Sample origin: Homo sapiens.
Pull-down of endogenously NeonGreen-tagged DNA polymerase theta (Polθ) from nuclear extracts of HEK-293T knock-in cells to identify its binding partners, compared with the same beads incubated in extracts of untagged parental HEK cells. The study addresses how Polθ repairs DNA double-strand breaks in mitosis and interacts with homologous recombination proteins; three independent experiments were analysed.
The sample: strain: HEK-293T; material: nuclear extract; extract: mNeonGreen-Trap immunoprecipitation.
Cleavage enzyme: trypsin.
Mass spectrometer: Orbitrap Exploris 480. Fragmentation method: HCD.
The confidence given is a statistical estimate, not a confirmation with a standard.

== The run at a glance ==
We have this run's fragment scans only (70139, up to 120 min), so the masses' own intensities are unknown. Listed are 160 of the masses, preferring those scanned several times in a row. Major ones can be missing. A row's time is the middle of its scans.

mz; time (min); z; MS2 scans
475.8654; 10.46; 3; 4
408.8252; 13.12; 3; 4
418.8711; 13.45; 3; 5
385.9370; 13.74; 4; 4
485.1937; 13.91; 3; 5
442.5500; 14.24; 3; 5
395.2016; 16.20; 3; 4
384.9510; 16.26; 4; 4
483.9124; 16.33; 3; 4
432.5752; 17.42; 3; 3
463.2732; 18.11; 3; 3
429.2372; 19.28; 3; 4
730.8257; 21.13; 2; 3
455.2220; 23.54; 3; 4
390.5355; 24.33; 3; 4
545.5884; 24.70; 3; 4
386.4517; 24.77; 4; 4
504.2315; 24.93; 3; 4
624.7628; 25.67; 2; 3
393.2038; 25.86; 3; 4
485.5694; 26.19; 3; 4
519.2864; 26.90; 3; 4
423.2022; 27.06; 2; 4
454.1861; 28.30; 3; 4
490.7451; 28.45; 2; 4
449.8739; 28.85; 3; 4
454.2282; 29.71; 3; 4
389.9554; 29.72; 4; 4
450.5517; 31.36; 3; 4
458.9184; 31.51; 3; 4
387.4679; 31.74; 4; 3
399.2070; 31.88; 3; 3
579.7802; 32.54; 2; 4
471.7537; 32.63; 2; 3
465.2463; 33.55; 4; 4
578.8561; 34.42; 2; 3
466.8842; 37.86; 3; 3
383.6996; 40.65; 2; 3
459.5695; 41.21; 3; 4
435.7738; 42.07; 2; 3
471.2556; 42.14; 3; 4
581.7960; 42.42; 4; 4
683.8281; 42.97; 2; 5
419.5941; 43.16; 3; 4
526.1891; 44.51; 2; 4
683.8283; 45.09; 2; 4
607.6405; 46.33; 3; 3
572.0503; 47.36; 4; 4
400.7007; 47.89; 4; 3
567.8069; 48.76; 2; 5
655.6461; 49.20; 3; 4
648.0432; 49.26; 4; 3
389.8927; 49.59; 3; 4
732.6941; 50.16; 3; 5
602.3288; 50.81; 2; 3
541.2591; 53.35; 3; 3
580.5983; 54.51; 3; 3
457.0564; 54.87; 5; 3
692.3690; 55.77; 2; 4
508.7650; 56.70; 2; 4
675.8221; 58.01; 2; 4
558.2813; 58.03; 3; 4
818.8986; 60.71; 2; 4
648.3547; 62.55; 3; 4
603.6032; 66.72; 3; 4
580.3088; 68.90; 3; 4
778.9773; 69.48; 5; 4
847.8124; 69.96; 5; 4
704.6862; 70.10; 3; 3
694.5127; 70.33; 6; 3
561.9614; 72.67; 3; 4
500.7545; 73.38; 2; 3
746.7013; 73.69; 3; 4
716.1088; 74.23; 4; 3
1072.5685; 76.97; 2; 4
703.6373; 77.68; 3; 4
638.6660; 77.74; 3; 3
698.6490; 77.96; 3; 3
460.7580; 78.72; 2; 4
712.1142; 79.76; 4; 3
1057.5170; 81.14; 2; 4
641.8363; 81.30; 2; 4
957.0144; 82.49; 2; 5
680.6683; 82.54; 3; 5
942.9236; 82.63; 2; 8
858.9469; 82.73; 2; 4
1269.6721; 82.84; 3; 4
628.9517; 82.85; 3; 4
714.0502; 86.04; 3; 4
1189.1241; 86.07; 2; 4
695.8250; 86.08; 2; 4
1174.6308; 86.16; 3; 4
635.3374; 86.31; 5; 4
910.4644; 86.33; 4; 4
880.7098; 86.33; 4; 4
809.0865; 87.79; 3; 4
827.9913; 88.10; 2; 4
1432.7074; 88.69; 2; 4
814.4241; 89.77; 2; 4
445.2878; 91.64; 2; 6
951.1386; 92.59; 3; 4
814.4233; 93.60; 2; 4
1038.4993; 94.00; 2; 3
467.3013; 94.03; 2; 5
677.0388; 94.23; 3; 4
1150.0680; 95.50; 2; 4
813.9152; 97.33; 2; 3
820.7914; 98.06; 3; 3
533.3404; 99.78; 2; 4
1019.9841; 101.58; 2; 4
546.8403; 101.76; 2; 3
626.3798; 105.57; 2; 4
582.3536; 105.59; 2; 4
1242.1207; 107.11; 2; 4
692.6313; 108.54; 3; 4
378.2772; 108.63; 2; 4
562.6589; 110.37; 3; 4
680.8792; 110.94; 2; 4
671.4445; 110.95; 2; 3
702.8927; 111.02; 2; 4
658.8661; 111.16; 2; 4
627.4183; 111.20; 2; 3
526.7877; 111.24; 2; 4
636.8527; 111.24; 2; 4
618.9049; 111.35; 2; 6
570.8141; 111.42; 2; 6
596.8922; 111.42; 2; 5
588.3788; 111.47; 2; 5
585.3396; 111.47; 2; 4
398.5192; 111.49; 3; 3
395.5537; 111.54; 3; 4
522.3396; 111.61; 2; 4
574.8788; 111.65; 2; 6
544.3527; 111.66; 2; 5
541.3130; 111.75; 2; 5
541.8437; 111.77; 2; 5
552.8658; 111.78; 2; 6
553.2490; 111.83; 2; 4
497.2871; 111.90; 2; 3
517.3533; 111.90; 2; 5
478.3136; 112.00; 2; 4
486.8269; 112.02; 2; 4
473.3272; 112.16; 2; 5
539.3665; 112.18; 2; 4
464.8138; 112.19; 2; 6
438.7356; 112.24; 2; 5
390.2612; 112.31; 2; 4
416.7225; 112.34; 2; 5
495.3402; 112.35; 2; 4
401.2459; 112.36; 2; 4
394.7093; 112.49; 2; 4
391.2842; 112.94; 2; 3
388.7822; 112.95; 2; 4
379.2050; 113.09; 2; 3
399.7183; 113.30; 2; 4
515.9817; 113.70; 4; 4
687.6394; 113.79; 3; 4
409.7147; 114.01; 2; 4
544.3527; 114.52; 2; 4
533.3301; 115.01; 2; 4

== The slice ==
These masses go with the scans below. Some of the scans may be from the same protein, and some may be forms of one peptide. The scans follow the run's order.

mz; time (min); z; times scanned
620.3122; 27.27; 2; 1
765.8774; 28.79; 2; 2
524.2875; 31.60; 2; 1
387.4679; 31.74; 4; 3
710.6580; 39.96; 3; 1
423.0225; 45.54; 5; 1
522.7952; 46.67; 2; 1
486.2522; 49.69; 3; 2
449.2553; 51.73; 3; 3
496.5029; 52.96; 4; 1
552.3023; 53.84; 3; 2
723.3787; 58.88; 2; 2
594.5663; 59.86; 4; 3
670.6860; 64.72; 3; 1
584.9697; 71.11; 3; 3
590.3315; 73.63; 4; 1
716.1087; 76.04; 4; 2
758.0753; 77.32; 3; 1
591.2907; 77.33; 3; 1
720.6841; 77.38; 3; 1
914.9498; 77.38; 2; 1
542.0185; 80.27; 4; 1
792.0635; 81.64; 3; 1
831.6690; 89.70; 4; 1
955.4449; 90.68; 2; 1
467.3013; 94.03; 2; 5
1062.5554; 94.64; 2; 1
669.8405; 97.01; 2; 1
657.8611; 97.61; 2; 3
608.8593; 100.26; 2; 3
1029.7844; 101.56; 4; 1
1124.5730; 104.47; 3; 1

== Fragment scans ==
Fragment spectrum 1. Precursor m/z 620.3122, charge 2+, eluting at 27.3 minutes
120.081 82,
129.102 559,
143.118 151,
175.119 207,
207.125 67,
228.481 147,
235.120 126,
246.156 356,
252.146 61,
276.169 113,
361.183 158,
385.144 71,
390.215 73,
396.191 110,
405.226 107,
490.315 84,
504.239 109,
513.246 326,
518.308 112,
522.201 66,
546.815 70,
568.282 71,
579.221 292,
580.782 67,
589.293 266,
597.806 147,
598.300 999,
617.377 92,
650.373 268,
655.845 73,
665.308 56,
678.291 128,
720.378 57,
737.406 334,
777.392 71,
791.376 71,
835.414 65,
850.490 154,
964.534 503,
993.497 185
Matched peaks:
- y1+, 175.119
- y2+, 246.156
- y3+, 385.144
- y4+, 522.201
- b4+, 405.226
- b5+, 518.308
- b6+, 617.377
- a2+, 143.118
- a5+, 490.315
Putative peptide: GIPHLVTHDAR + an aluminium ion in place of three protons (+23.958 Da) (site open)
Confidence: 90%
Next best: -
Source protein: Small ribosomal subunit protein eS4, X isoform (RPS4X, P62701) (or a close relative)

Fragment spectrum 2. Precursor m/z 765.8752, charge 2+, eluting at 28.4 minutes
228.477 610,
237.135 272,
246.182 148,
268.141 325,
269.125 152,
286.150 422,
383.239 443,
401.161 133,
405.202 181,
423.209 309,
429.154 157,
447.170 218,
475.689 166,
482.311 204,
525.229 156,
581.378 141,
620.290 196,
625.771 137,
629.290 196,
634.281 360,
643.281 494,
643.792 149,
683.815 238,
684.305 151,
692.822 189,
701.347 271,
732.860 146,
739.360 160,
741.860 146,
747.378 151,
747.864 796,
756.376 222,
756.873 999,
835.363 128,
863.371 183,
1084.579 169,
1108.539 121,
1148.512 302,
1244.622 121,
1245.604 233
Matched peaks:
- y2+, 246.182
- y3+, 383.239
- y4+, 482.311
- y5+, 581.378
- y10+, 1108.539
- y11+, 1245.604
- y12++, 701.347
- b2+, 286.150
- b3+, 423.209
- b8++, 475.689
- b9++, 525.229
- b10+, 1148.512
- b11++, 643.281
- b12++, 692.822
- b2-H2O+, 268.141
- b2-NH3+, 269.125
- b3-H2O+, 405.202
- b11-H2O++, 634.281
- b12-H2O++, 683.815
- b12-NH3++, 684.305
- parent-H2O++, 756.873
- internal VH, 237.135
Putative peptide: ERHPGSFDVVHVK + an aluminium ion in place of three protons (+23.958 Da) (site open)
Confidence: 90%
Next best: -
Source protein: Small ribosomal subunit protein eS4, X isoform (RPS4X, P62701) (or a close relative)

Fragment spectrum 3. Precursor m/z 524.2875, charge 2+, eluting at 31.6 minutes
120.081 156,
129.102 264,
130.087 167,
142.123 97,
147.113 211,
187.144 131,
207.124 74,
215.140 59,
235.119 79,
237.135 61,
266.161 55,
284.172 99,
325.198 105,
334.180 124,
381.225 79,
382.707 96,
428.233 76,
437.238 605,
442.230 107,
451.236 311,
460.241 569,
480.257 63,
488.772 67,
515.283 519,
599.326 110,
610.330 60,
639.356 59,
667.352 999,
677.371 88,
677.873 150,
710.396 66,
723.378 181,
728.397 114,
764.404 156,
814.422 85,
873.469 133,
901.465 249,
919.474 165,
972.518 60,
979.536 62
Matched peaks:
- y1+, 147.113
- y2+, 284.172
- y3+, 381.225
- y7+, 723.378
- y9++, 488.772
- b3+, 325.198
- b6+, 610.330
- b7+, 667.352
- b7++, 334.180
- b8+, 764.404
- b8++, 382.707
- b9+, 901.465
- b9++, 451.236
- y1-H2O+, 129.102
- y1-NH3+, 130.087
- y2-H2O+, 266.161
- y9-NH3++, 480.257
- b9-H2O++, 442.230
- a7+, 639.356
- a9+, 873.469
- parent-H2O++, 515.283
- internal PH-CO, 207.124
- internal PH, 235.119
Putative peptide: APRPSTGPHK
Confidence: 99%
Next best: -
Source protein: Small ribosomal subunit protein eS4, X isoform (RPS4X, P62701) (or a close relative)

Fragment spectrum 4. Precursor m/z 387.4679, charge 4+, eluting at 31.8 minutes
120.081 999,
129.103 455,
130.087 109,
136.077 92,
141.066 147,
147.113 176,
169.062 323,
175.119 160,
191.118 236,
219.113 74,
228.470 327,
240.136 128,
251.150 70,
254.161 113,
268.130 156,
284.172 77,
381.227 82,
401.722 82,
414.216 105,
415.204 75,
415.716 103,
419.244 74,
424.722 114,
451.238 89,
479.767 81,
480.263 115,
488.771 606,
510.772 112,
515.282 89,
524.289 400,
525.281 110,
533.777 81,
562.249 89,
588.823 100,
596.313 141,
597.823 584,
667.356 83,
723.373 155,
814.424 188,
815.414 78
Against scan 3, the neutral mass is about 499.28 Da heavier. Shared peaks include that scan's y1+, y2+, y3+, y7+ and y9++.
Matched peaks:
- y1+, 147.113
- y2+, 284.172
- y3+, 381.227
- y3++, 191.118
- y7+, 723.373
- y9++, 488.771
- y10++, 524.289
- y11++, 597.823
- y1-H2O+, 129.103
- y1-NH3+, 130.087
- y9-H2O++, 479.767
- y10-H2O++, 515.282
- y11-H2O++, 588.823
- y13-NH3++, 667.356
- internal T[Dehydrated]G, 141.066
- internal FA, 219.113
- internal T[Dehydrated]GV, 240.136
- internal PR, 254.161
- internal PRPSTG, 596.313
- immonium F, 120.081
Putative peptide: LT[Dehydrated]GVFAPRPSTGPHK
Confidence: 85%
Next best: anything else 15%
Source protein: Small ribosomal subunit protein eS4, X isoform (RPS4X, P62701) (or a close relative)

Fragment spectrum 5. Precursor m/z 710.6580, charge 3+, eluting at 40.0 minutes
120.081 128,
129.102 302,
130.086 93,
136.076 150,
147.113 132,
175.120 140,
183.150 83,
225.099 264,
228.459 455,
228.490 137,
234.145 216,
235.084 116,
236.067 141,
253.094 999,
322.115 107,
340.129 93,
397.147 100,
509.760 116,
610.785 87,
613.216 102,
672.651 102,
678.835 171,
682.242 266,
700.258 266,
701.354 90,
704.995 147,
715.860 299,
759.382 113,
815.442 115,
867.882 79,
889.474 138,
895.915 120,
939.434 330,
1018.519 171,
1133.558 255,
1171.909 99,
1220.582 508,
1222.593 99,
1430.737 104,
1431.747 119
Matched peaks:
- y1+, 147.113
- y2+, 234.145
- y7+, 889.474
- y8+, 1018.519
- y8++, 509.760
- y9+, 1133.558
- y10+, 1220.582
- y10++, 610.785
- y12+, 1430.737
- y12++, 715.860
- y13++, 759.382
- y16++, 895.915
- y17++, 939.434
- b2+, 253.094
- b3+, 340.129
- b4+, 397.147
- b6+, 613.216
- b7+, 700.258
- y1-H2O+, 129.102
- y1-NH3+, 130.086
- b2-H2O+, 235.084
- b3-H2O+, 322.115
- b7-H2O+, 682.242
- a2+, 225.099
- parent-NH3+++, 704.995
- y12+ iso1, 1431.747
Putative peptide: DHSGSESPISDEEERLQSK
Confidence: 99%
Next best: -
Source protein: Zinc finger protein SNAI2 (SNAI2, O43623)

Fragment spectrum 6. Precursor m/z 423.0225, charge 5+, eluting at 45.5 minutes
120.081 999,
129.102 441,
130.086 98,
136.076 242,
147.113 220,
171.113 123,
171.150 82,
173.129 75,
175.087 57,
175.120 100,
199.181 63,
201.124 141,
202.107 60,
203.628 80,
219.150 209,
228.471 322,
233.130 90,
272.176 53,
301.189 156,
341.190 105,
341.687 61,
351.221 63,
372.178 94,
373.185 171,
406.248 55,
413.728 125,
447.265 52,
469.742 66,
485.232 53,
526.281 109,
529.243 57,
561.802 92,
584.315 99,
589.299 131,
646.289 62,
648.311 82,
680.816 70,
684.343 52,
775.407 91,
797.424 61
Matched peaks:
- y1+, 147.113
- y3+, 406.248
- y3++, 203.628
- y5+, 684.343
- y6+, 797.424
- b4+, 447.265
- b11++, 589.299
- y1-H2O+, 129.102
- y1-NH3+, 130.086
- a2+, 219.150
- internal VT-CO, 173.129
- internal VT, 201.124
- internal HIYD, 529.243
- immonium F, 120.081
- immonium Y, 136.076
Putative peptide: FVVTGSKDETIHIYDMKK
Confidence: 90%
Next best: -
Source protein: p21-activated protein kinase-interacting protein 1 (PAK1IP1, Q9NWT1)

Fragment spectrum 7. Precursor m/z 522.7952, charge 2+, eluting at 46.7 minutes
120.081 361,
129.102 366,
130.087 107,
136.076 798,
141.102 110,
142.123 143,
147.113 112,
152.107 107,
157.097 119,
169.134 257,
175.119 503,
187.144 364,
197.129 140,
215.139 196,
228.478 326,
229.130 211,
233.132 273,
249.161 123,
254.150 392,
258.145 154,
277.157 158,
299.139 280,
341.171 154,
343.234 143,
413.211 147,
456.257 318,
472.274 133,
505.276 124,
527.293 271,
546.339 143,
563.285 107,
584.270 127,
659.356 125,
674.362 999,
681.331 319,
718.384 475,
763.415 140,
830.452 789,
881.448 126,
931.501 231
Matched peaks:
- y4+, 456.257
- y5+, 527.293
- y6+, 674.362
- y8+, 830.452
- y9+, 931.501
- b2+, 215.139
- b2-H2O+, 197.129
- b3-H2O+, 254.150
- a2+, 187.144
- internal TGV, 258.145
- immonium F, 120.081
Putative peptide: LTGVFAPRPS
Confidence: 99%
Next best: -
Source protein: Small ribosomal subunit protein eS4, X isoform (RPS4X, P62701) (or a close relative)

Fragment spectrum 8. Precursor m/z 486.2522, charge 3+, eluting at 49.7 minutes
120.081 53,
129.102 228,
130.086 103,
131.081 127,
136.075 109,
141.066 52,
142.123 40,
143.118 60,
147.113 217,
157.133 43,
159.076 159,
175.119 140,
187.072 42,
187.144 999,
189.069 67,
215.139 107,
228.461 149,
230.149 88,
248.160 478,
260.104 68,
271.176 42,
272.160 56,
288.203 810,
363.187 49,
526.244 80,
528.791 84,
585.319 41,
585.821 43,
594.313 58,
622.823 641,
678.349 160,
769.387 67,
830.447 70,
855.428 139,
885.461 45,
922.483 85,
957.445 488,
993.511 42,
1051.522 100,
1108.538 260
Matched peaks:
- y1+, 147.113
- y2+, 248.160
- y3+, 363.187
- y4+, 526.244
- y9++, 585.319
- y11++, 678.349
- b2+, 159.076
- y1-H2O+, 129.102
- y1-NH3+, 130.086
- y2-H2O+, 230.149
- b2-H2O+, 141.066
- a2+, 131.081
- immonium F, 120.081
- immonium Y, 136.075
- y9++ iso1, 585.821
Putative peptide: TGENFRLIYDTK
Confidence: 99%
Next best: -
Source protein: Small ribosomal subunit protein eS4, X isoform (RPS4X, P62701)

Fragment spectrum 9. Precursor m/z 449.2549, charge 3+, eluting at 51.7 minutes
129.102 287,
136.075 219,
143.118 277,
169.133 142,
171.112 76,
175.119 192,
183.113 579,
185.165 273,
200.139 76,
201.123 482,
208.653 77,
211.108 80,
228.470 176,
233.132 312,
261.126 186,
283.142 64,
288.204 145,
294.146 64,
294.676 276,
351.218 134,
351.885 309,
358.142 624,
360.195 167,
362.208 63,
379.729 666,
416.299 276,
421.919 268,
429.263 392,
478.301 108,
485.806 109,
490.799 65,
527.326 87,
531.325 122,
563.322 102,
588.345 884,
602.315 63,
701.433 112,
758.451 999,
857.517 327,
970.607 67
Matched peaks:
- y1+, 175.119
- y2+, 288.204
- y3+, 416.299
- y3++, 208.653
- y4+, 531.325
- y5+, 588.345
- y5++, 294.676
- y6+, 701.433
- y6++, 351.218
- y7+, 758.451
- y7++, 379.729
- y8+, 857.517
- y8++, 429.263
- y9+, 970.607
- y9++, 485.806
- y3-NH3++, 200.139
- b2-H2O+, 211.108
- b3-H2O+, 358.142
- a2+, 201.123
- internal GI-CO, 143.118
- internal GI, 171.112
- internal M[Oxidation]L-CO, 233.132
- internal M[Oxidation]L, 261.126
- internal VM[Oxidation]L, 360.195
Putative peptide: EVM[Oxidation]LVGIGDKIR
Confidence: 99%
Next best: -
Source protein: ATP synthase F(1) complex subunit gamma, mitochondrial (ATP5F1C, P36542)

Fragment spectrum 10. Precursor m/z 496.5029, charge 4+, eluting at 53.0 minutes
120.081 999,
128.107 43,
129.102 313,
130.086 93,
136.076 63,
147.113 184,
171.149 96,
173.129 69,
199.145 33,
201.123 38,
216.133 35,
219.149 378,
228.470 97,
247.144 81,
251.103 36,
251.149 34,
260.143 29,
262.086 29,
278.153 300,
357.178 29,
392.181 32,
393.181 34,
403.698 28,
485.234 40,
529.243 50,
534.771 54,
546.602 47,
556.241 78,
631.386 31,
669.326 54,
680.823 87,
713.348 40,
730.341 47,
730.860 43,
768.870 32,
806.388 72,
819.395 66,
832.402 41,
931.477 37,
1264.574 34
Against scan 6, this peptide measures about 128.09 Da lighter. Shared peaks include scan 6's y1+. Moved by the same mass: scan 6's y3+ to 278.153 (y2+ here), y5+ to 556.241 (y4+ here), y6+ to 669.326 (y5+ here).
Matched peaks:
- y1+, 147.113
- y2+, 278.153
- y3+, 393.181
- y4+, 556.241
- y5+, 669.326
- y6+, 806.388
- y6++, 403.698
- y10+, 1264.574
- y13++, 768.870
- y14++, 819.395
- y14+++, 546.602
- b2+, 247.144
- y1-H2O+, 129.102
- y1-NH3+, 130.086
- y2-H2O+, 260.143
- a2+, 219.149
- internal VV-CO, 171.149
- internal VT-CO, 173.129
- internal VV, 199.145
- internal VT, 201.123
- internal SK, 216.133
- internal IH, 251.149
- internal IYD, 392.181
- internal HIYD, 529.243
- immonium F, 120.081
- immonium Y, 136.076
Putative peptide: FVVTGSKDETIHIYDMK
Confidence: 99%
Next best: -
Source protein: p21-activated protein kinase-interacting protein 1 (PAK1IP1, Q9NWT1)

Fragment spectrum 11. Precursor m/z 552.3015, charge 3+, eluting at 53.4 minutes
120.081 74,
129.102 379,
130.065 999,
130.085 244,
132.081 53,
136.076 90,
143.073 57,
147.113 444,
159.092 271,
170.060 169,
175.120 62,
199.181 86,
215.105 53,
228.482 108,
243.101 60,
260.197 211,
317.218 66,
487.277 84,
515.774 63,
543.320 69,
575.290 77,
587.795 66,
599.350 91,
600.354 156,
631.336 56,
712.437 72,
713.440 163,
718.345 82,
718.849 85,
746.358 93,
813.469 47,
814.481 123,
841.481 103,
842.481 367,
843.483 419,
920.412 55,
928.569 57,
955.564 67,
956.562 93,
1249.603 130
Matched peaks: no assignments
Putative peptide: unidentified

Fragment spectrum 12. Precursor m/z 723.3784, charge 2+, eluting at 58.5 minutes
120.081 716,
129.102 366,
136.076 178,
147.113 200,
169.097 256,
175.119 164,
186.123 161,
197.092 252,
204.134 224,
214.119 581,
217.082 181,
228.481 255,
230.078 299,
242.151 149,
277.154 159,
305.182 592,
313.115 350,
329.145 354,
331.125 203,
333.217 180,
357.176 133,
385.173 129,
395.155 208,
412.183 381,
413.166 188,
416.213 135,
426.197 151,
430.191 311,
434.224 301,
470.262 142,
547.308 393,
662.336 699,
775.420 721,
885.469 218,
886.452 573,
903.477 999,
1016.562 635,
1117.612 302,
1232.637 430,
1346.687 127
Matched peaks:
- y1+, 147.113
- y2+, 204.134
- y3+, 305.182
- y4+, 434.224
- y5+, 547.308
- y6+, 662.336
- y7+, 775.420
- y8+, 903.477
- y9+, 1016.562
- y10+, 1117.612
- y11+, 1232.637
- y12+, 1346.687
- b2+, 214.119
- b3+, 329.145
- b4+, 430.191
- y1-H2O+, 129.102
- y4-H2O+, 416.213
- y8-H2O+, 885.469
- y8-NH3+, 886.452
- b2-NH3+, 197.092
- b4-H2O+, 412.183
- b4-NH3+, 413.166
- a2+, 186.123
- internal DT, 217.082
- internal ND, 230.078
- internal IQ, 242.151
- internal NDT-H2O, 313.115
- internal NDT, 331.125
- internal QID, 357.176
- internal IQID, 470.262
Putative peptide: VNDTIQIDLETGK
Confidence: 99%
Next best: -
Source protein: Small ribosomal subunit protein eS4, X isoform (RPS4X, P62701)

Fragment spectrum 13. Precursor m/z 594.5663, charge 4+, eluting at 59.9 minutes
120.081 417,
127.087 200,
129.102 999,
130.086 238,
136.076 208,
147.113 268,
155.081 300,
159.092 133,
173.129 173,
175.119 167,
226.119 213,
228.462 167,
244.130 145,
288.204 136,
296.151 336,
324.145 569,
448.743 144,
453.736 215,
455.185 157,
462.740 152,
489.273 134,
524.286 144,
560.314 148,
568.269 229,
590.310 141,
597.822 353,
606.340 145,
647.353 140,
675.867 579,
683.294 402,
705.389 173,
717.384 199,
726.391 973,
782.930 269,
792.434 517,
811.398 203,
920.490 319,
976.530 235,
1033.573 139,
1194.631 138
Against scan 4, this peptide measures about 828.39 Da heavier. The peaks in common include scan 4's y1+, y10++ and y11++.
Matched peaks:
- y1+, 147.113
- y9+, 976.530
- y10++, 524.286
- y11+, 1194.631
- y11++, 597.822
- y12++, 647.353
- y13++, 675.867
- y14++, 726.391
- y15++, 782.930
- b2+, 324.145
- b3+, 455.185
- b4+, 568.269
- b5+, 683.294
- b6+, 811.398
- b7++, 462.740
- y1-H2O+, 129.102
- y1-NH3+, 130.086
- y14-H2O++, 717.384
- b7-H2O++, 453.736
- a2+, 296.151
- parent-NH3++++, 590.310
- internal GP-CO, 127.087
- internal GP, 155.081
- internal DK, 244.130
- immonium F, 120.081
- immonium W, 159.092
Putative peptide: HWMLDKLTGVFAPRPSTGPHK
Confidence: 99%
Next best: -
Source protein: Small ribosomal subunit protein eS4, X isoform (RPS4X, P62701) (or a close relative)

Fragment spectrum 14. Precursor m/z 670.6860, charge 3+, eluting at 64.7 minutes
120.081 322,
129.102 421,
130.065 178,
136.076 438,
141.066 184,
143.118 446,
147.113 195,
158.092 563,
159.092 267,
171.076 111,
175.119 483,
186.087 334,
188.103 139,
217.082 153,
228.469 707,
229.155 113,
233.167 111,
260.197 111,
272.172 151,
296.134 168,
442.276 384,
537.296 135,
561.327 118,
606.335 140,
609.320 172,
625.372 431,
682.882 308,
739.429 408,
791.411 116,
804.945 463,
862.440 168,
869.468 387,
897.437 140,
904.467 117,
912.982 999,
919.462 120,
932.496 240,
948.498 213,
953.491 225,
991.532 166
Matched peaks:
- y1+, 175.119
- y9++, 561.327
- y10++, 625.372
- y11++, 682.882
- y12++, 739.429
- y13++, 804.945
- y14++, 869.468
- y15++, 912.982
- y16++, 948.498
- b2+, 186.087
- y8-NH3+, 991.532
- y15-NH3++, 904.467
- a2+, 158.092
- internal SE, 217.082
- immonium F, 120.081
Putative peptide: NASEMIDKLTLTFNRTR
Confidence: 99%
Next best: -
Source protein: ATP synthase F(1) complex subunit gamma, mitochondrial (ATP5F1C, P36542)

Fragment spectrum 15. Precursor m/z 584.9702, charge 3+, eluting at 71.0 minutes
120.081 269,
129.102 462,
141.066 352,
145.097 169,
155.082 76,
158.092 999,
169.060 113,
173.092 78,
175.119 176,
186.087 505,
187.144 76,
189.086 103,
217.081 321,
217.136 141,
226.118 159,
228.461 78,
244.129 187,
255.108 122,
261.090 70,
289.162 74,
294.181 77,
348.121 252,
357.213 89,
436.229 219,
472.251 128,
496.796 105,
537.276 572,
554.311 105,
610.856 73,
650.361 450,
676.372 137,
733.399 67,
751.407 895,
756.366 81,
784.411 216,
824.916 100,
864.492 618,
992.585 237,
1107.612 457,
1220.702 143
Compared with scan 14, the neutral mass is about 257.15 Da lighter. Recurring here: scan 14's b2+ and y1+. Shifted by that mass, divided by the ion's charge: scan 14's y10++ to 496.796 (y8++ here), y11++ to 554.311 (y9++ here), y12++ to 610.856 (y10++ here), y13++ to 676.372 (y11++ here), y15++ to 784.411 (y13++ here).
Matched peaks:
- y1+, 175.119
- y2+, 289.162
- y3+, 436.229
- y4+, 537.276
- y5+, 650.361
- y6+, 751.407
- y7+, 864.492
- y8+, 992.585
- y8++, 496.796
- y9+, 1107.612
- y9++, 554.311
- y10+, 1220.702
- y10++, 610.856
- y11++, 676.372
- y13++, 784.411
- b2+, 186.087
- y6-H2O+, 733.399
- b2-NH3+, 169.060
- b3-H2O+, 255.108
- a2+, 158.092
- internal SE-CO, 189.086
- internal SE, 217.081
- internal DK, 244.129
- internal EM, 261.090
- internal SEM, 348.121
- internal IDK, 357.213
- immonium F, 120.081
Putative peptide: NASEMIDKLTLTFNR
Confidence: 99%
Next best: -
Source protein: ATP synthase F(1) complex subunit gamma, mitochondrial (ATP5F1C, P36542)

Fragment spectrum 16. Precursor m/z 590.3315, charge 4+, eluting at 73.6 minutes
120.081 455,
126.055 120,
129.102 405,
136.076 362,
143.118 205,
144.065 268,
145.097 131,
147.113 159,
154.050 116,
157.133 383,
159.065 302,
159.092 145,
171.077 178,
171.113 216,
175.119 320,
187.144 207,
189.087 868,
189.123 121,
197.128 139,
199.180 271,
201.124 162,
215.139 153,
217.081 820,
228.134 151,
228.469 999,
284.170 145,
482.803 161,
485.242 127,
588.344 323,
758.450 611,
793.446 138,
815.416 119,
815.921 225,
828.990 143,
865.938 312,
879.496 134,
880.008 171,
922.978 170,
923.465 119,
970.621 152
Compared with scan 9, this peptide measures about 1012.55 Da heavier. Recurring here: scan 9's y1+, y5+ and y7+.
Matched peaks:
- y1+, 175.119
- y5+, 588.344
- y7+, 758.450
- y15++, 793.446
- y17++, 879.496
- b2+, 217.081
- a2+, 189.087
- internal GIG, 228.134
Putative peptide: SEVATLTAAGKEVMLVGIGDKIR
Confidence: 90%
Next best: -
Source protein: ATP synthase F(1) complex subunit gamma, mitochondrial (ATP5F1C, P36542)

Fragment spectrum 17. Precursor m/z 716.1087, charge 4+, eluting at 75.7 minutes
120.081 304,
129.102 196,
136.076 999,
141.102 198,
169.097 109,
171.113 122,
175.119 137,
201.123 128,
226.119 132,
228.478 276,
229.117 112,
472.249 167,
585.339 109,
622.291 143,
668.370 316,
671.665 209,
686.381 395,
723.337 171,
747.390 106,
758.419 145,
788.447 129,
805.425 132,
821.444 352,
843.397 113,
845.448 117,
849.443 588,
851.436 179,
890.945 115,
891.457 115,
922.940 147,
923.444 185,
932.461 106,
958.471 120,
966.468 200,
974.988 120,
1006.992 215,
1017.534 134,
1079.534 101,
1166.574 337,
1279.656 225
Matched peaks:
- y1+, 175.119
- y5+, 622.291
- y6+, 723.337
- y7+, 851.436
- y8+, 966.468
- y9+, 1079.534
- y10+, 1166.574
- y11+, 1279.656
- y13++, 747.390
- y16++, 922.940
- y17++, 958.471
- y18++, 1006.992
- y18+++, 671.665
- b4+, 472.249
- b5+, 585.339
- b6+, 686.381
- b7+, 849.443
- b9+, 1017.534
- y16-CH4SO++, 890.945
- y18-CH4SO++, 974.988
- b2-NH3++, 120.081
- b6-H2O+, 668.370
- a7+, 821.444
- internal PA-CO, 141.102
- internal PA, 169.097
- internal IS, 201.123
- internal PAG, 226.119
- internal DI, 229.117
- immonium Y, 136.076
- y16++ iso1, 923.444
Putative peptide: VRTDITYPAGFM[Oxidation]DVISIDKTGENFR
Confidence: 99%
Next best: -
Source protein: Small ribosomal subunit protein eS4, X isoform (RPS4X, P62701)

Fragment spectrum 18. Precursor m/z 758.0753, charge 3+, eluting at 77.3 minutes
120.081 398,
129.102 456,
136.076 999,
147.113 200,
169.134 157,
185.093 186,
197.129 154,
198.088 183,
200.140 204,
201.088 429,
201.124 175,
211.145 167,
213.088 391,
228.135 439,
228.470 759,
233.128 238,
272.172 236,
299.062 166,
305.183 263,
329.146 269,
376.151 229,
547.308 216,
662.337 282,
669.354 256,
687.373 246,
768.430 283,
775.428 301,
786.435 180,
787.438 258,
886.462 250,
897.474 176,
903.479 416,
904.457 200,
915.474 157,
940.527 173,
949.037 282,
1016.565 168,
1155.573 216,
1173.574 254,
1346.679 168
Against scan 12, this peptide measures about 826.46 Da heavier. The peaks in common include scan 12's y1+, y3+, y5+, y6+, y7+, y8+, y9+ and y12+.
Matched peaks:
- y1+, 147.113
- y3+, 305.183
- y5+, 547.308
- y6+, 662.337
- y7+, 775.428
- y8+, 903.479
- y9+, 1016.565
- y12+, 1346.679
- y17++, 949.037
- b3+, 376.151
- y1-H2O+, 129.102
- y8-NH3+, 886.462
- y17-NH3++, 940.527
- a2+, 233.128
- internal VND, 329.146
- immonium Y, 136.076
Putative peptide: YPDPLIKVNDTIQIDLETGK
Confidence: 99%
Next best: -
Source protein: Small ribosomal subunit protein eS4, X isoform (RPS4X, P62701)

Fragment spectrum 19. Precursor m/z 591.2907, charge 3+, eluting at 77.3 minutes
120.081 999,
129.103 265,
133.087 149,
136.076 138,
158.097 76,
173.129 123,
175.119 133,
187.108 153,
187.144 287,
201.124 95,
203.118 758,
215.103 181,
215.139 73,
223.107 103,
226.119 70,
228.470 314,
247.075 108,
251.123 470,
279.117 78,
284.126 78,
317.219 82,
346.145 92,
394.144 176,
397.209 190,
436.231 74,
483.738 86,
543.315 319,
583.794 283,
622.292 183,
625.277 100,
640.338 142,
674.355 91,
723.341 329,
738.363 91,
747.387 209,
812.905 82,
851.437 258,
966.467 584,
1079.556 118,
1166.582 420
Compared with scan 17, this peptide measures about 1089.56 Da lighter. The peaks in common include that scan's y1+, y5+, y6+, y7+, y8+, y9+, y10+ and y13++.
Matched peaks:
- y1+, 175.119
- y3+, 436.231
- y5+, 622.292
- y6+, 723.341
- y7+, 851.437
- y8+, 966.467
- y8++, 483.738
- y9+, 1079.556
- y10+, 1166.582
- y10++, 583.794
- y11++, 640.338
- y13++, 747.387
- y14++, 812.905
- b2+, 279.117
- b3+, 394.144
- a2+, 251.123
- internal IS-CO, 173.129
- internal DV-CO, 187.108
- internal IS, 201.124
- internal DV, 215.103
- internal MD, 247.075
- internal MDV, 346.145
- immonium F, 120.081
Putative peptide: FMDVISIDKTGENFR
Confidence: 90%
Next best: -
Source protein: Small ribosomal subunit protein eS4, X isoform (RPS4X, P62701)

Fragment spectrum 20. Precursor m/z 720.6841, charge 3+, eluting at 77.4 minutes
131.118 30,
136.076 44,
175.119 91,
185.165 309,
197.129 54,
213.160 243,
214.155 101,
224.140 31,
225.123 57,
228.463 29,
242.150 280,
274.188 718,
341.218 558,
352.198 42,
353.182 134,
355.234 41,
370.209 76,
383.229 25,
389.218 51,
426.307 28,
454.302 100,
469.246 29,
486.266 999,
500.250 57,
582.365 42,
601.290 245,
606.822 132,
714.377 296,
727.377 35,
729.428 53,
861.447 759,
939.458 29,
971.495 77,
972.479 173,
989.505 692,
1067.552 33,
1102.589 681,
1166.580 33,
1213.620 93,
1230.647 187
Matched peaks:
- y1+, 175.119
- y10+, 1166.580
- immonium Y, 136.076
Putative peptide: YPAGFMDVISIDKTGENFR
Confidence: 45%
Next best: anything else 55%
Source protein: Small ribosomal subunit protein eS4, X isoform (RPS4X, P62701), if the peptide is right

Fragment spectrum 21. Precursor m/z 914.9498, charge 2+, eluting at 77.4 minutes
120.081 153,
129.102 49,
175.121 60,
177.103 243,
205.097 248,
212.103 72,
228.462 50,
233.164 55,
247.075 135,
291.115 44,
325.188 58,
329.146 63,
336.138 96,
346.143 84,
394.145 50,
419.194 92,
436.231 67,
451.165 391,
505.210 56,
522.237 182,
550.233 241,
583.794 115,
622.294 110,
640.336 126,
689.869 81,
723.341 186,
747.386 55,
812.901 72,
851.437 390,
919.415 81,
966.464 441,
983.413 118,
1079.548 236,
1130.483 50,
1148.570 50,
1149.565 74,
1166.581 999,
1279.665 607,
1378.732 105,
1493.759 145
Relative to scan 19, this peptide measures about 57.03 Da heavier. Shared peaks include that scan's y7+, y8+, y9+, y10+, y10++, y11++, y13++ and y14++.
Matched peaks:
- y1+, 175.121
- y3+, 436.231
- y5+, 622.294
- y6+, 723.341
- y7+, 851.437
- y8+, 966.464
- y9+, 1079.548
- y10+, 1166.581
- y10++, 583.794
- y11+, 1279.665
- y11++, 640.336
- y12+, 1378.732
- y12++, 689.869
- y13+, 1493.759
- y13++, 747.386
- y14++, 812.901
- b2+, 205.097
- b3+, 336.138
- b4+, 451.165
- b5+, 550.233
- y10-H2O+, 1148.570
- a2+, 177.103
- a5+, 522.237
- internal MD, 247.075
- internal MDV, 346.143
- internal FMD, 394.145
- immonium F, 120.081
Putative peptide: GFMDVISIDKTGENFR
Confidence: 99%
Next best: -
Source protein: Small ribosomal subunit protein eS4, X isoform (RPS4X, P62701)

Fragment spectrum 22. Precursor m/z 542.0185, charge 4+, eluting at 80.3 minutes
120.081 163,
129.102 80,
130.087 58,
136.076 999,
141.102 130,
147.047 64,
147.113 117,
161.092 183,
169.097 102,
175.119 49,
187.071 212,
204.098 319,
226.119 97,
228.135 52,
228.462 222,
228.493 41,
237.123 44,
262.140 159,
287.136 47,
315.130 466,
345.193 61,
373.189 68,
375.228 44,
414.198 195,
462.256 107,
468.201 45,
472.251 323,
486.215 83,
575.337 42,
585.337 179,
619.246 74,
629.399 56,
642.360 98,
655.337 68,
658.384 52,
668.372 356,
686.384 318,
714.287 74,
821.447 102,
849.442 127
Relative to scan 17, the neutral mass is about 696.36 Da lighter. The peaks in common include that scan's b4+, b5+, b6+ and b7+.
Matched peaks:
- y1+, 147.113
- y2+, 262.140
- y3+, 375.228
- y4+, 462.256
- y5+, 575.337
- b4+, 472.251
- b5+, 585.337
- b6+, 686.384
- b7+, 849.442
- y1-H2O+, 129.102
- y1-NH3+, 130.087
- b2-NH3++, 120.081
- b6-H2O+, 668.372
- a6+, 658.384
- a7+, 821.447
- internal PA-CO, 141.102
- internal PA, 169.097
- internal PAG, 226.119
- internal PAGF, 373.189
- immonium Y, 136.076
Putative peptide: VRTDITYPAGFMDVISIDK and an aluminium ion in place of three protons (+23.958 Da), position not fixed by the fragments
Confidence: 90%
Next best: -
Source protein: Small ribosomal subunit protein eS4, X isoform (RPS4X, P62701)

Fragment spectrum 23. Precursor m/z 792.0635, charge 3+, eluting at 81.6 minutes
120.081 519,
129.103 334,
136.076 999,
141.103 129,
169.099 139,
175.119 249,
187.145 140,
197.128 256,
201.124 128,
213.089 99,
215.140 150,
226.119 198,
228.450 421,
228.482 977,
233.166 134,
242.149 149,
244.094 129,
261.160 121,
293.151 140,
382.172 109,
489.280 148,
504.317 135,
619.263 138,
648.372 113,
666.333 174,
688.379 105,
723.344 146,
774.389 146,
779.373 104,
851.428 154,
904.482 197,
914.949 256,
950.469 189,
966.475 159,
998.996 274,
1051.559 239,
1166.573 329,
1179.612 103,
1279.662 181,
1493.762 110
Against scan 21, this peptide measures about 545.28 Da heavier. The peaks in common include scan 21's y1+, y6+, y7+, y8+, y10+, y11+ and y13+.
Matched peaks:
- y1+, 175.119
- y6+, 723.344
- y7+, 851.428
- y8+, 966.475
- y10+, 1166.573
- y11+, 1279.662
- y13+, 1493.762
- y16++, 914.949
- y17++, 950.469
- y18++, 998.996
- y18+++, 666.333
- b2+, 215.140
- b2-H2O+, 197.128
- a2+, 187.145
- internal PA-CO, 141.103
- internal PA, 169.099
- internal IS, 201.124
- internal PAG, 226.119
- internal EN, 244.094
- immonium F, 120.081
- immonium Y, 136.076
Putative peptide: ITYPAGFMDVISIDKTGENFR
Confidence: 99%
Next best: -
Source protein: Small ribosomal subunit protein eS4, X isoform (RPS4X, P62701)

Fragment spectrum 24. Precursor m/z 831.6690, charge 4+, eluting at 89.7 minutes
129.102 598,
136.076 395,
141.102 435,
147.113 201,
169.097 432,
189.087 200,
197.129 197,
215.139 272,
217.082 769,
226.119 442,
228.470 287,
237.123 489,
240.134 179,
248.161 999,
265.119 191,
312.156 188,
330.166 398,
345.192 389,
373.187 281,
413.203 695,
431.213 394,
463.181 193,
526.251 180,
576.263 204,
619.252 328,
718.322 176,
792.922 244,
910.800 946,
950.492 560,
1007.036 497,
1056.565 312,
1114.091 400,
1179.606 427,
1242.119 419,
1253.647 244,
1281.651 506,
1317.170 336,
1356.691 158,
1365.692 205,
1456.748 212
Relative to scan 8, the neutral mass is about 1866.91 Da heavier. Recurring here: that scan's y1+, y2+ and y4+.
Matched peaks:
- y1+, 147.113
- y2+, 248.161
- y4+, 526.251
- y12+, 1456.748
- y13++, 792.922
- y16++, 950.492
- y17++, 1007.036
- y18++, 1056.565
- y19++, 1114.091
- y20++, 1179.606
- y22++, 1281.651
- y23++, 1317.170
- y24++, 1365.692
- y24+++, 910.800
- b2+, 217.082
- b3+, 330.166
- b4+, 431.213
- y1-H2O+, 129.102
- y24-H2O++, 1356.691
- b3-H2O+, 312.156
- b4-H2O+, 413.203
- b5-H2O+, 576.263
- a2+, 189.087
- internal PA-CO, 141.102
- internal PA, 169.097
- internal IT-H2O, 197.129
- internal IT, 215.139
- internal PAG, 226.119
- internal TY-CO, 237.123
- internal TY, 265.119
- internal PAGF, 373.187
- internal PAGFMD, 619.252
- immonium Y, 136.076
Putative peptide: TDITYPAGFMDVISIDKTGENFRLIYDTK
Confidence: 99%
Next best: -
Source protein: Small ribosomal subunit protein eS4, X isoform (RPS4X, P62701)

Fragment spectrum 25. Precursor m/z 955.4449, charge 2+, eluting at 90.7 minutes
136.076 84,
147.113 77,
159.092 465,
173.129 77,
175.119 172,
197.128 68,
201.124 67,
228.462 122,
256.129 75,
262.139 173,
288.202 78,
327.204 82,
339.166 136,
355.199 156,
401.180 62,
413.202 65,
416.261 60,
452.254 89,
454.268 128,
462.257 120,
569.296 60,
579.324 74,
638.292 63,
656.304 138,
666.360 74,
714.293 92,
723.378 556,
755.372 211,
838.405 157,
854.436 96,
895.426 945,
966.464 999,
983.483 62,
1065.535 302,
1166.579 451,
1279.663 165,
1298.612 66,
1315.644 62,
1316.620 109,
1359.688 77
Matched peaks:
- y1+, 147.113
- y2+, 262.139
- y4+, 462.257
- y12+, 1316.620
- b9+, 966.464
- y12-H2O+, 1298.612
- y15-H2O++, 838.405
- b4-H2O+, 413.202
- immonium Y, 136.076
Putative peptide: TDITYPAGFMDVISIDK and an aluminium ion in place of three protons (+23.958 Da), position not fixed by the fragments
Confidence: 40%
Next best: anything else 60%
Source protein: Small ribosomal subunit protein eS4, X isoform (RPS4X, P62701), if the peptide is right

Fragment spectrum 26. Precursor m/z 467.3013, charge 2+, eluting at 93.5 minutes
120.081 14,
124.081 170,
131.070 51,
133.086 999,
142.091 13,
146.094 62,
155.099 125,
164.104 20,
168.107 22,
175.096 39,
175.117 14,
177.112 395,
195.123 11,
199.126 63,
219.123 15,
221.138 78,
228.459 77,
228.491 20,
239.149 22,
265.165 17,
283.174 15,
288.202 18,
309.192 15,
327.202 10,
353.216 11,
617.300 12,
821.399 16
Matched peaks: no assignments
Putative peptide: not identified

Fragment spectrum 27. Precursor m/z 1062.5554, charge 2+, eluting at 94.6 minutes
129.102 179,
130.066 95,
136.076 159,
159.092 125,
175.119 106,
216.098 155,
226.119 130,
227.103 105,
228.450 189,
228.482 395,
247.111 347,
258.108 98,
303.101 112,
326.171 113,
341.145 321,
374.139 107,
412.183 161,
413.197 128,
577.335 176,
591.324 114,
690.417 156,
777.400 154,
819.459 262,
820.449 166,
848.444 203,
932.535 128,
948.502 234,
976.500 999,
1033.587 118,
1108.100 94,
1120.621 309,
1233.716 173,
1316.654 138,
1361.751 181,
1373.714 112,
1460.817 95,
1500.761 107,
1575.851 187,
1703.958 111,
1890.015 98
Matched peaks: no assignments
Putative peptide: none found
Some peaks fit a peptide that may have been co-isolated: RLASYWAQPQDALSQEVSPEVWKDVQLSTIELSITTR [z=4] - y1+ 175.119, y5+ 577.335, b5+ 591.324, y6+ 690.417, b6+ 777.400, y7+ 819.459, b7+ 848.444, y8+ 932.535, b8+ 976.500, y9+ 1033.587, y10+ 1120.621, b13+ 1500.761, y14+ 1575.851, y15+ 1703.958

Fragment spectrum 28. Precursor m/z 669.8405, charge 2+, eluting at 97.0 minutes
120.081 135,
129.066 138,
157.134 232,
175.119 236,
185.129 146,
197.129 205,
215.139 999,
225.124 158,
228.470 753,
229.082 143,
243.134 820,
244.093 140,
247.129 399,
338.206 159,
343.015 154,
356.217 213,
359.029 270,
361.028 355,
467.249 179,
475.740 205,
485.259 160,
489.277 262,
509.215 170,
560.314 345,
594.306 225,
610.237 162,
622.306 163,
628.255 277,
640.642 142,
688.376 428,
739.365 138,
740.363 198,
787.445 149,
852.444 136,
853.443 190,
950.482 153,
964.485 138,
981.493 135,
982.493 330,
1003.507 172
Matched peaks:
- y2+, 247.129
- b2+, 243.134
- b3+, 356.217
- b4+, 509.215
- b5+, 622.306
- b9+, 950.482
- b2-H2O+, 225.124
- b3-H2O+, 338.206
- b10-H2O+, 1003.507
- a2+, 215.139
- a5+, 594.306
Putative peptide: ELIEIISGAAALD with an aluminium ion in place of three protons (+23.958 Da); the site is not settled
Confidence: 90%
Next best: -
Source protein: ATP synthase F(1) complex subunit gamma, mitochondrial (ATP5F1C, P36542)

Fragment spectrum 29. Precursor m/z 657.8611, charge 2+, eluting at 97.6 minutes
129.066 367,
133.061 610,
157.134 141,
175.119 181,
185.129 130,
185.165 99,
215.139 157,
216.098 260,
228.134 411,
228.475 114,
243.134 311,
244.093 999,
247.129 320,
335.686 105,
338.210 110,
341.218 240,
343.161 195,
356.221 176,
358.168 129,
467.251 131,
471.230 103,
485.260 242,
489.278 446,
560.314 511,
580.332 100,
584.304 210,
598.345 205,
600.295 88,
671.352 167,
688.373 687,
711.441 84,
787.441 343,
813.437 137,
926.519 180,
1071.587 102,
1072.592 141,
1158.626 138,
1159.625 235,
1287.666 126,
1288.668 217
Relative to scan 28, this peptide measures about 23.96 Da lighter. Shared peaks include scan 28's b2+, b3+ and y2+. Shifted by that mass: that scan's b4+ to 485.260, b5+ to 598.345, b9+ to 926.519.
Matched peaks:
- y2+, 247.129
- y11+, 1072.592
- b2+, 243.134
- b3+, 356.221
- b4+, 485.260
- b5+, 598.345
- b9+, 926.519
- b3-H2O+, 338.210
- b4-H2O+, 467.251
- b5-H2O+, 580.332
- a2+, 215.139
- internal SGA, 216.098
Putative peptide: ELIEIISGAAALD
Confidence: 99%
Next best: -
Source protein: ATP synthase F(1) complex subunit gamma, mitochondrial (ATP5F1C, P36542)

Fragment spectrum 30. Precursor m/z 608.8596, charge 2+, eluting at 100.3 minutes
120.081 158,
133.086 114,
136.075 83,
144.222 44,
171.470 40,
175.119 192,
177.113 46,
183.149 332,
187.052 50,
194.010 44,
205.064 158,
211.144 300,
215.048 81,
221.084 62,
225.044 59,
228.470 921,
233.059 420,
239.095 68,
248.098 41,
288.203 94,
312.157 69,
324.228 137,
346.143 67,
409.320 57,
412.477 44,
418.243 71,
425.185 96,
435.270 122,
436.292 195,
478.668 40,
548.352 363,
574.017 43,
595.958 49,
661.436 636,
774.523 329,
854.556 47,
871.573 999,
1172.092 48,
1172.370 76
Matched peaks:
- y1+, 175.119
- y2+, 288.203
- y3+, 435.270
- y4+, 548.352
- y5+, 661.436
- y6+, 774.523
- y7+, 871.573
- y7++, 436.292
- b2+, 233.059
- b3+, 346.143
- y3-NH3+, 418.243
- y7-NH3+, 854.556
- b2-H2O+, 215.048
- b4-H2O+, 425.185
- a2+, 205.064
- internal LP-CO, 183.149
- internal LP, 211.144
- internal LPL, 324.228
- immonium F, 120.081
Putative peptide: ECLPLIIFLR
Confidence: 99%
Next best: -
Source protein: Small ribosomal subunit protein eS4, X isoform (RPS4X, P62701)

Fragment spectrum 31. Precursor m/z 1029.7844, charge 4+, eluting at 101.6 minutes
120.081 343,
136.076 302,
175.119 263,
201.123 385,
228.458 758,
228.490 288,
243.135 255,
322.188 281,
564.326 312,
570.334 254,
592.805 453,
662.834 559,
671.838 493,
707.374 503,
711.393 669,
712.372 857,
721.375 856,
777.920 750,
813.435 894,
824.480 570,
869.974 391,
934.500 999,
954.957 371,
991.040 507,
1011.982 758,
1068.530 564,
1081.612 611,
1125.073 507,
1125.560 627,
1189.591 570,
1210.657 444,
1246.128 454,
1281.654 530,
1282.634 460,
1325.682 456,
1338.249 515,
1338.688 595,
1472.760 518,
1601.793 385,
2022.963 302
Matched peaks:
- y1+, 175.119
- y2+, 322.188
- y4+, 564.326
- y5+, 711.393
- y6+, 824.480
- y9+, 1081.612
- y10+, 1210.657
- y11+, 1325.682
- y12+, 1472.760
- y13+, 1601.793
- y16++, 954.957
- y17+, 2022.963
- y17++, 1011.982
- y18++, 1068.530
- y19++, 1125.073
- y20++, 1189.591
- y21++, 1246.128
- y22++, 1281.654
- b5+, 570.334
- b11++, 592.805
- b13++, 671.838
- b14++, 721.375
- b15++, 777.920
- b16++, 813.435
- b17++, 869.974
- b18++, 934.500
- b19++, 991.040
- b13-H2O++, 662.834
- b14-H2O++, 712.372
- a2+, 201.123
- internal LE, 243.135
- immonium F, 120.081
- immonium Y, 136.076
Putative peptide: EVGRKPPTFGDASVIALELLNSGYEFDEGSIIFNKFR
Confidence: 99%
Next best: -
Source protein: ATP synthase F(1) complex subunit gamma, mitochondrial (ATP5F1C, P36542)

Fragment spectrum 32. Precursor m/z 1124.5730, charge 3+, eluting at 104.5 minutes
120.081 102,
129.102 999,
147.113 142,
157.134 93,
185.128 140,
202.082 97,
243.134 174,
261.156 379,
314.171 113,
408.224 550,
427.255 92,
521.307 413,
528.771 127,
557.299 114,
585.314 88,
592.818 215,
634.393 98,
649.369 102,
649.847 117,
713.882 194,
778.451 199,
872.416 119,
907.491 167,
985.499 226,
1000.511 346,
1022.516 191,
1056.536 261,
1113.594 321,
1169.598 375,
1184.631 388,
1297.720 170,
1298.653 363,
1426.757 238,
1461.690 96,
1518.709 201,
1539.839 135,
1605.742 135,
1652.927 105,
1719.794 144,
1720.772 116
Matched peaks:
- y1+, 147.113
- y2+, 261.156
- y3+, 408.224
- y4+, 521.307
- y5+, 634.393
- y7+, 778.451
- y8+, 907.491
- y9+, 1022.516
- y12+, 1461.690
- y13+, 1518.709
- y14+, 1605.742
- y15+, 1719.794
- b10+, 1000.511
- b11+, 1113.594
- b11++, 557.299
- b12+, 1184.631
- b12++, 592.818
- b13+, 1297.720
- b14+, 1426.757
- b14++, 713.882
- b15+, 1539.839
- b16+, 1652.927
- y1-H2O+, 129.102
- internal IA-CO, 157.134
- internal IA, 185.128
- internal NS, 202.082
- internal LE, 243.134
- internal ALE, 314.171
- internal IALE, 427.255
- immonium F, 120.081
Putative peptide: KPPTFGDASVIALELLNSGYEFDEGSIIFNK
Confidence: 99%
Next best: -
Source protein: ATP synthase F(1) complex subunit gamma, mitochondrial (ATP5F1C, P36542)

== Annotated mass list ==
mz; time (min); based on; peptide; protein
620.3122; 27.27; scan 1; GIPHLVTHDAR + an aluminium ion in place of three protons (+23.958 Da) (site open); RPS4X (or a close relative)
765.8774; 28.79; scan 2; ERHPGSFDVVHVK + an aluminium ion in place of three protons (+23.958 Da) (site open); RPS4X (or a close relative)
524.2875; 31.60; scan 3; APRPSTGPHK; RPS4X (or a close relative)
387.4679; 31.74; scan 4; LT[Dehydrated]GVFAPRPSTGPHK; RPS4X (or a close relative)
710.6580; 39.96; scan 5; DHSGSESPISDEEERLQSK; SNAI2
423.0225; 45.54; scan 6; FVVTGSKDETIHIYDMKK; PAK1IP1
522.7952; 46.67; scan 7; LTGVFAPRPS; RPS4X (or a close relative)
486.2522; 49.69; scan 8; TGENFRLIYDTK; RPS4X
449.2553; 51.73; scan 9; EVM[Oxidation]LVGIGDKIR; ATP5F1C
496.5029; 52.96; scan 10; FVVTGSKDETIHIYDMK; PAK1IP1
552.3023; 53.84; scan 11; no label; -
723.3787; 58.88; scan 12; VNDTIQIDLETGK; RPS4X
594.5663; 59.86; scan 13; HWMLDKLTGVFAPRPSTGPHK; RPS4X (or a close relative)
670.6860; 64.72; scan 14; NASEMIDKLTLTFNRTR; ATP5F1C
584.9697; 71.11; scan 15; NASEMIDKLTLTFNR; ATP5F1C
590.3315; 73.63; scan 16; SEVATLTAAGKEVMLVGIGDKIR; ATP5F1C
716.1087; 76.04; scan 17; VRTDITYPAGFM[Oxidation]DVISIDKTGENFR; RPS4X
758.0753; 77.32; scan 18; YPDPLIKVNDTIQIDLETGK; RPS4X
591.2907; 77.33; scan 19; FMDVISIDKTGENFR; RPS4X
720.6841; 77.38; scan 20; YPAGFMDVISIDKTGENFR (only a guess); RPS4X, if the peptide is right
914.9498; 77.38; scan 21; GFMDVISIDKTGENFR; RPS4X
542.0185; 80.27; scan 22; VRTDITYPAGFMDVISIDK with an aluminium ion in place of three protons (+23.958 Da) (unlocalised); RPS4X
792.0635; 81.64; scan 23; ITYPAGFMDVISIDKTGENFR; RPS4X
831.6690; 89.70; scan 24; TDITYPAGFMDVISIDKTGENFRLIYDTK; RPS4X
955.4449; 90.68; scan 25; TDITYPAGFMDVISIDK + an aluminium ion in place of three protons (+23.958 Da) (site open) (only a guess); RPS4X, if the peptide is right
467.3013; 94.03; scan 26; no label; -
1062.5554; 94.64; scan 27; no label; -
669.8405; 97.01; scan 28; ELIEIISGAAALD, carrying an aluminium ion in place of three protons (+23.958 Da) at an undetermined site; ATP5F1C
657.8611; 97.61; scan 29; ELIEIISGAAALD; ATP5F1C
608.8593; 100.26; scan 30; ECLPLIIFLR; RPS4X
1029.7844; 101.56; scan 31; EVGRKPPTFGDASVIALELLNSGYEFDEGSIIFNKFR; ATP5F1C
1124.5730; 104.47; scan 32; KPPTFGDASVIALELLNSGYEFDEGSIIFNK; ATP5F1C

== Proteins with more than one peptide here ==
- Scans 1, 2, 3, 4, 7, 8, 12, 13, 17, 18, 19, 21, 22, 23, 24 and 30: 16 peptides of Small ribosomal subunit protein eS4, X isoform (RPS4X, P62701). These scans cover residues 17-37, 40-49, 76-106, 135-145, 149-168 and 199-211 of its 263 residues. 6 of the peptides could also come from a close relative. Scans 20 and 25 may belong here too.
- Scans 6 and 10: 2 peptides of p21-activated protein kinase-interacting protein 1 (PAK1IP1, Q9NWT1). These scans cover residues 54-71 of its 392 residues.
- Scans 9, 14, 15, 16, 28, 29, 31 and 32: 7 peptides of ATP synthase F(1) complex subunit gamma, mitochondrial (ATP5F1C, P36542). These scans cover residues 116-138, 155-191, 263-279 and 286-298 of its 298 residues.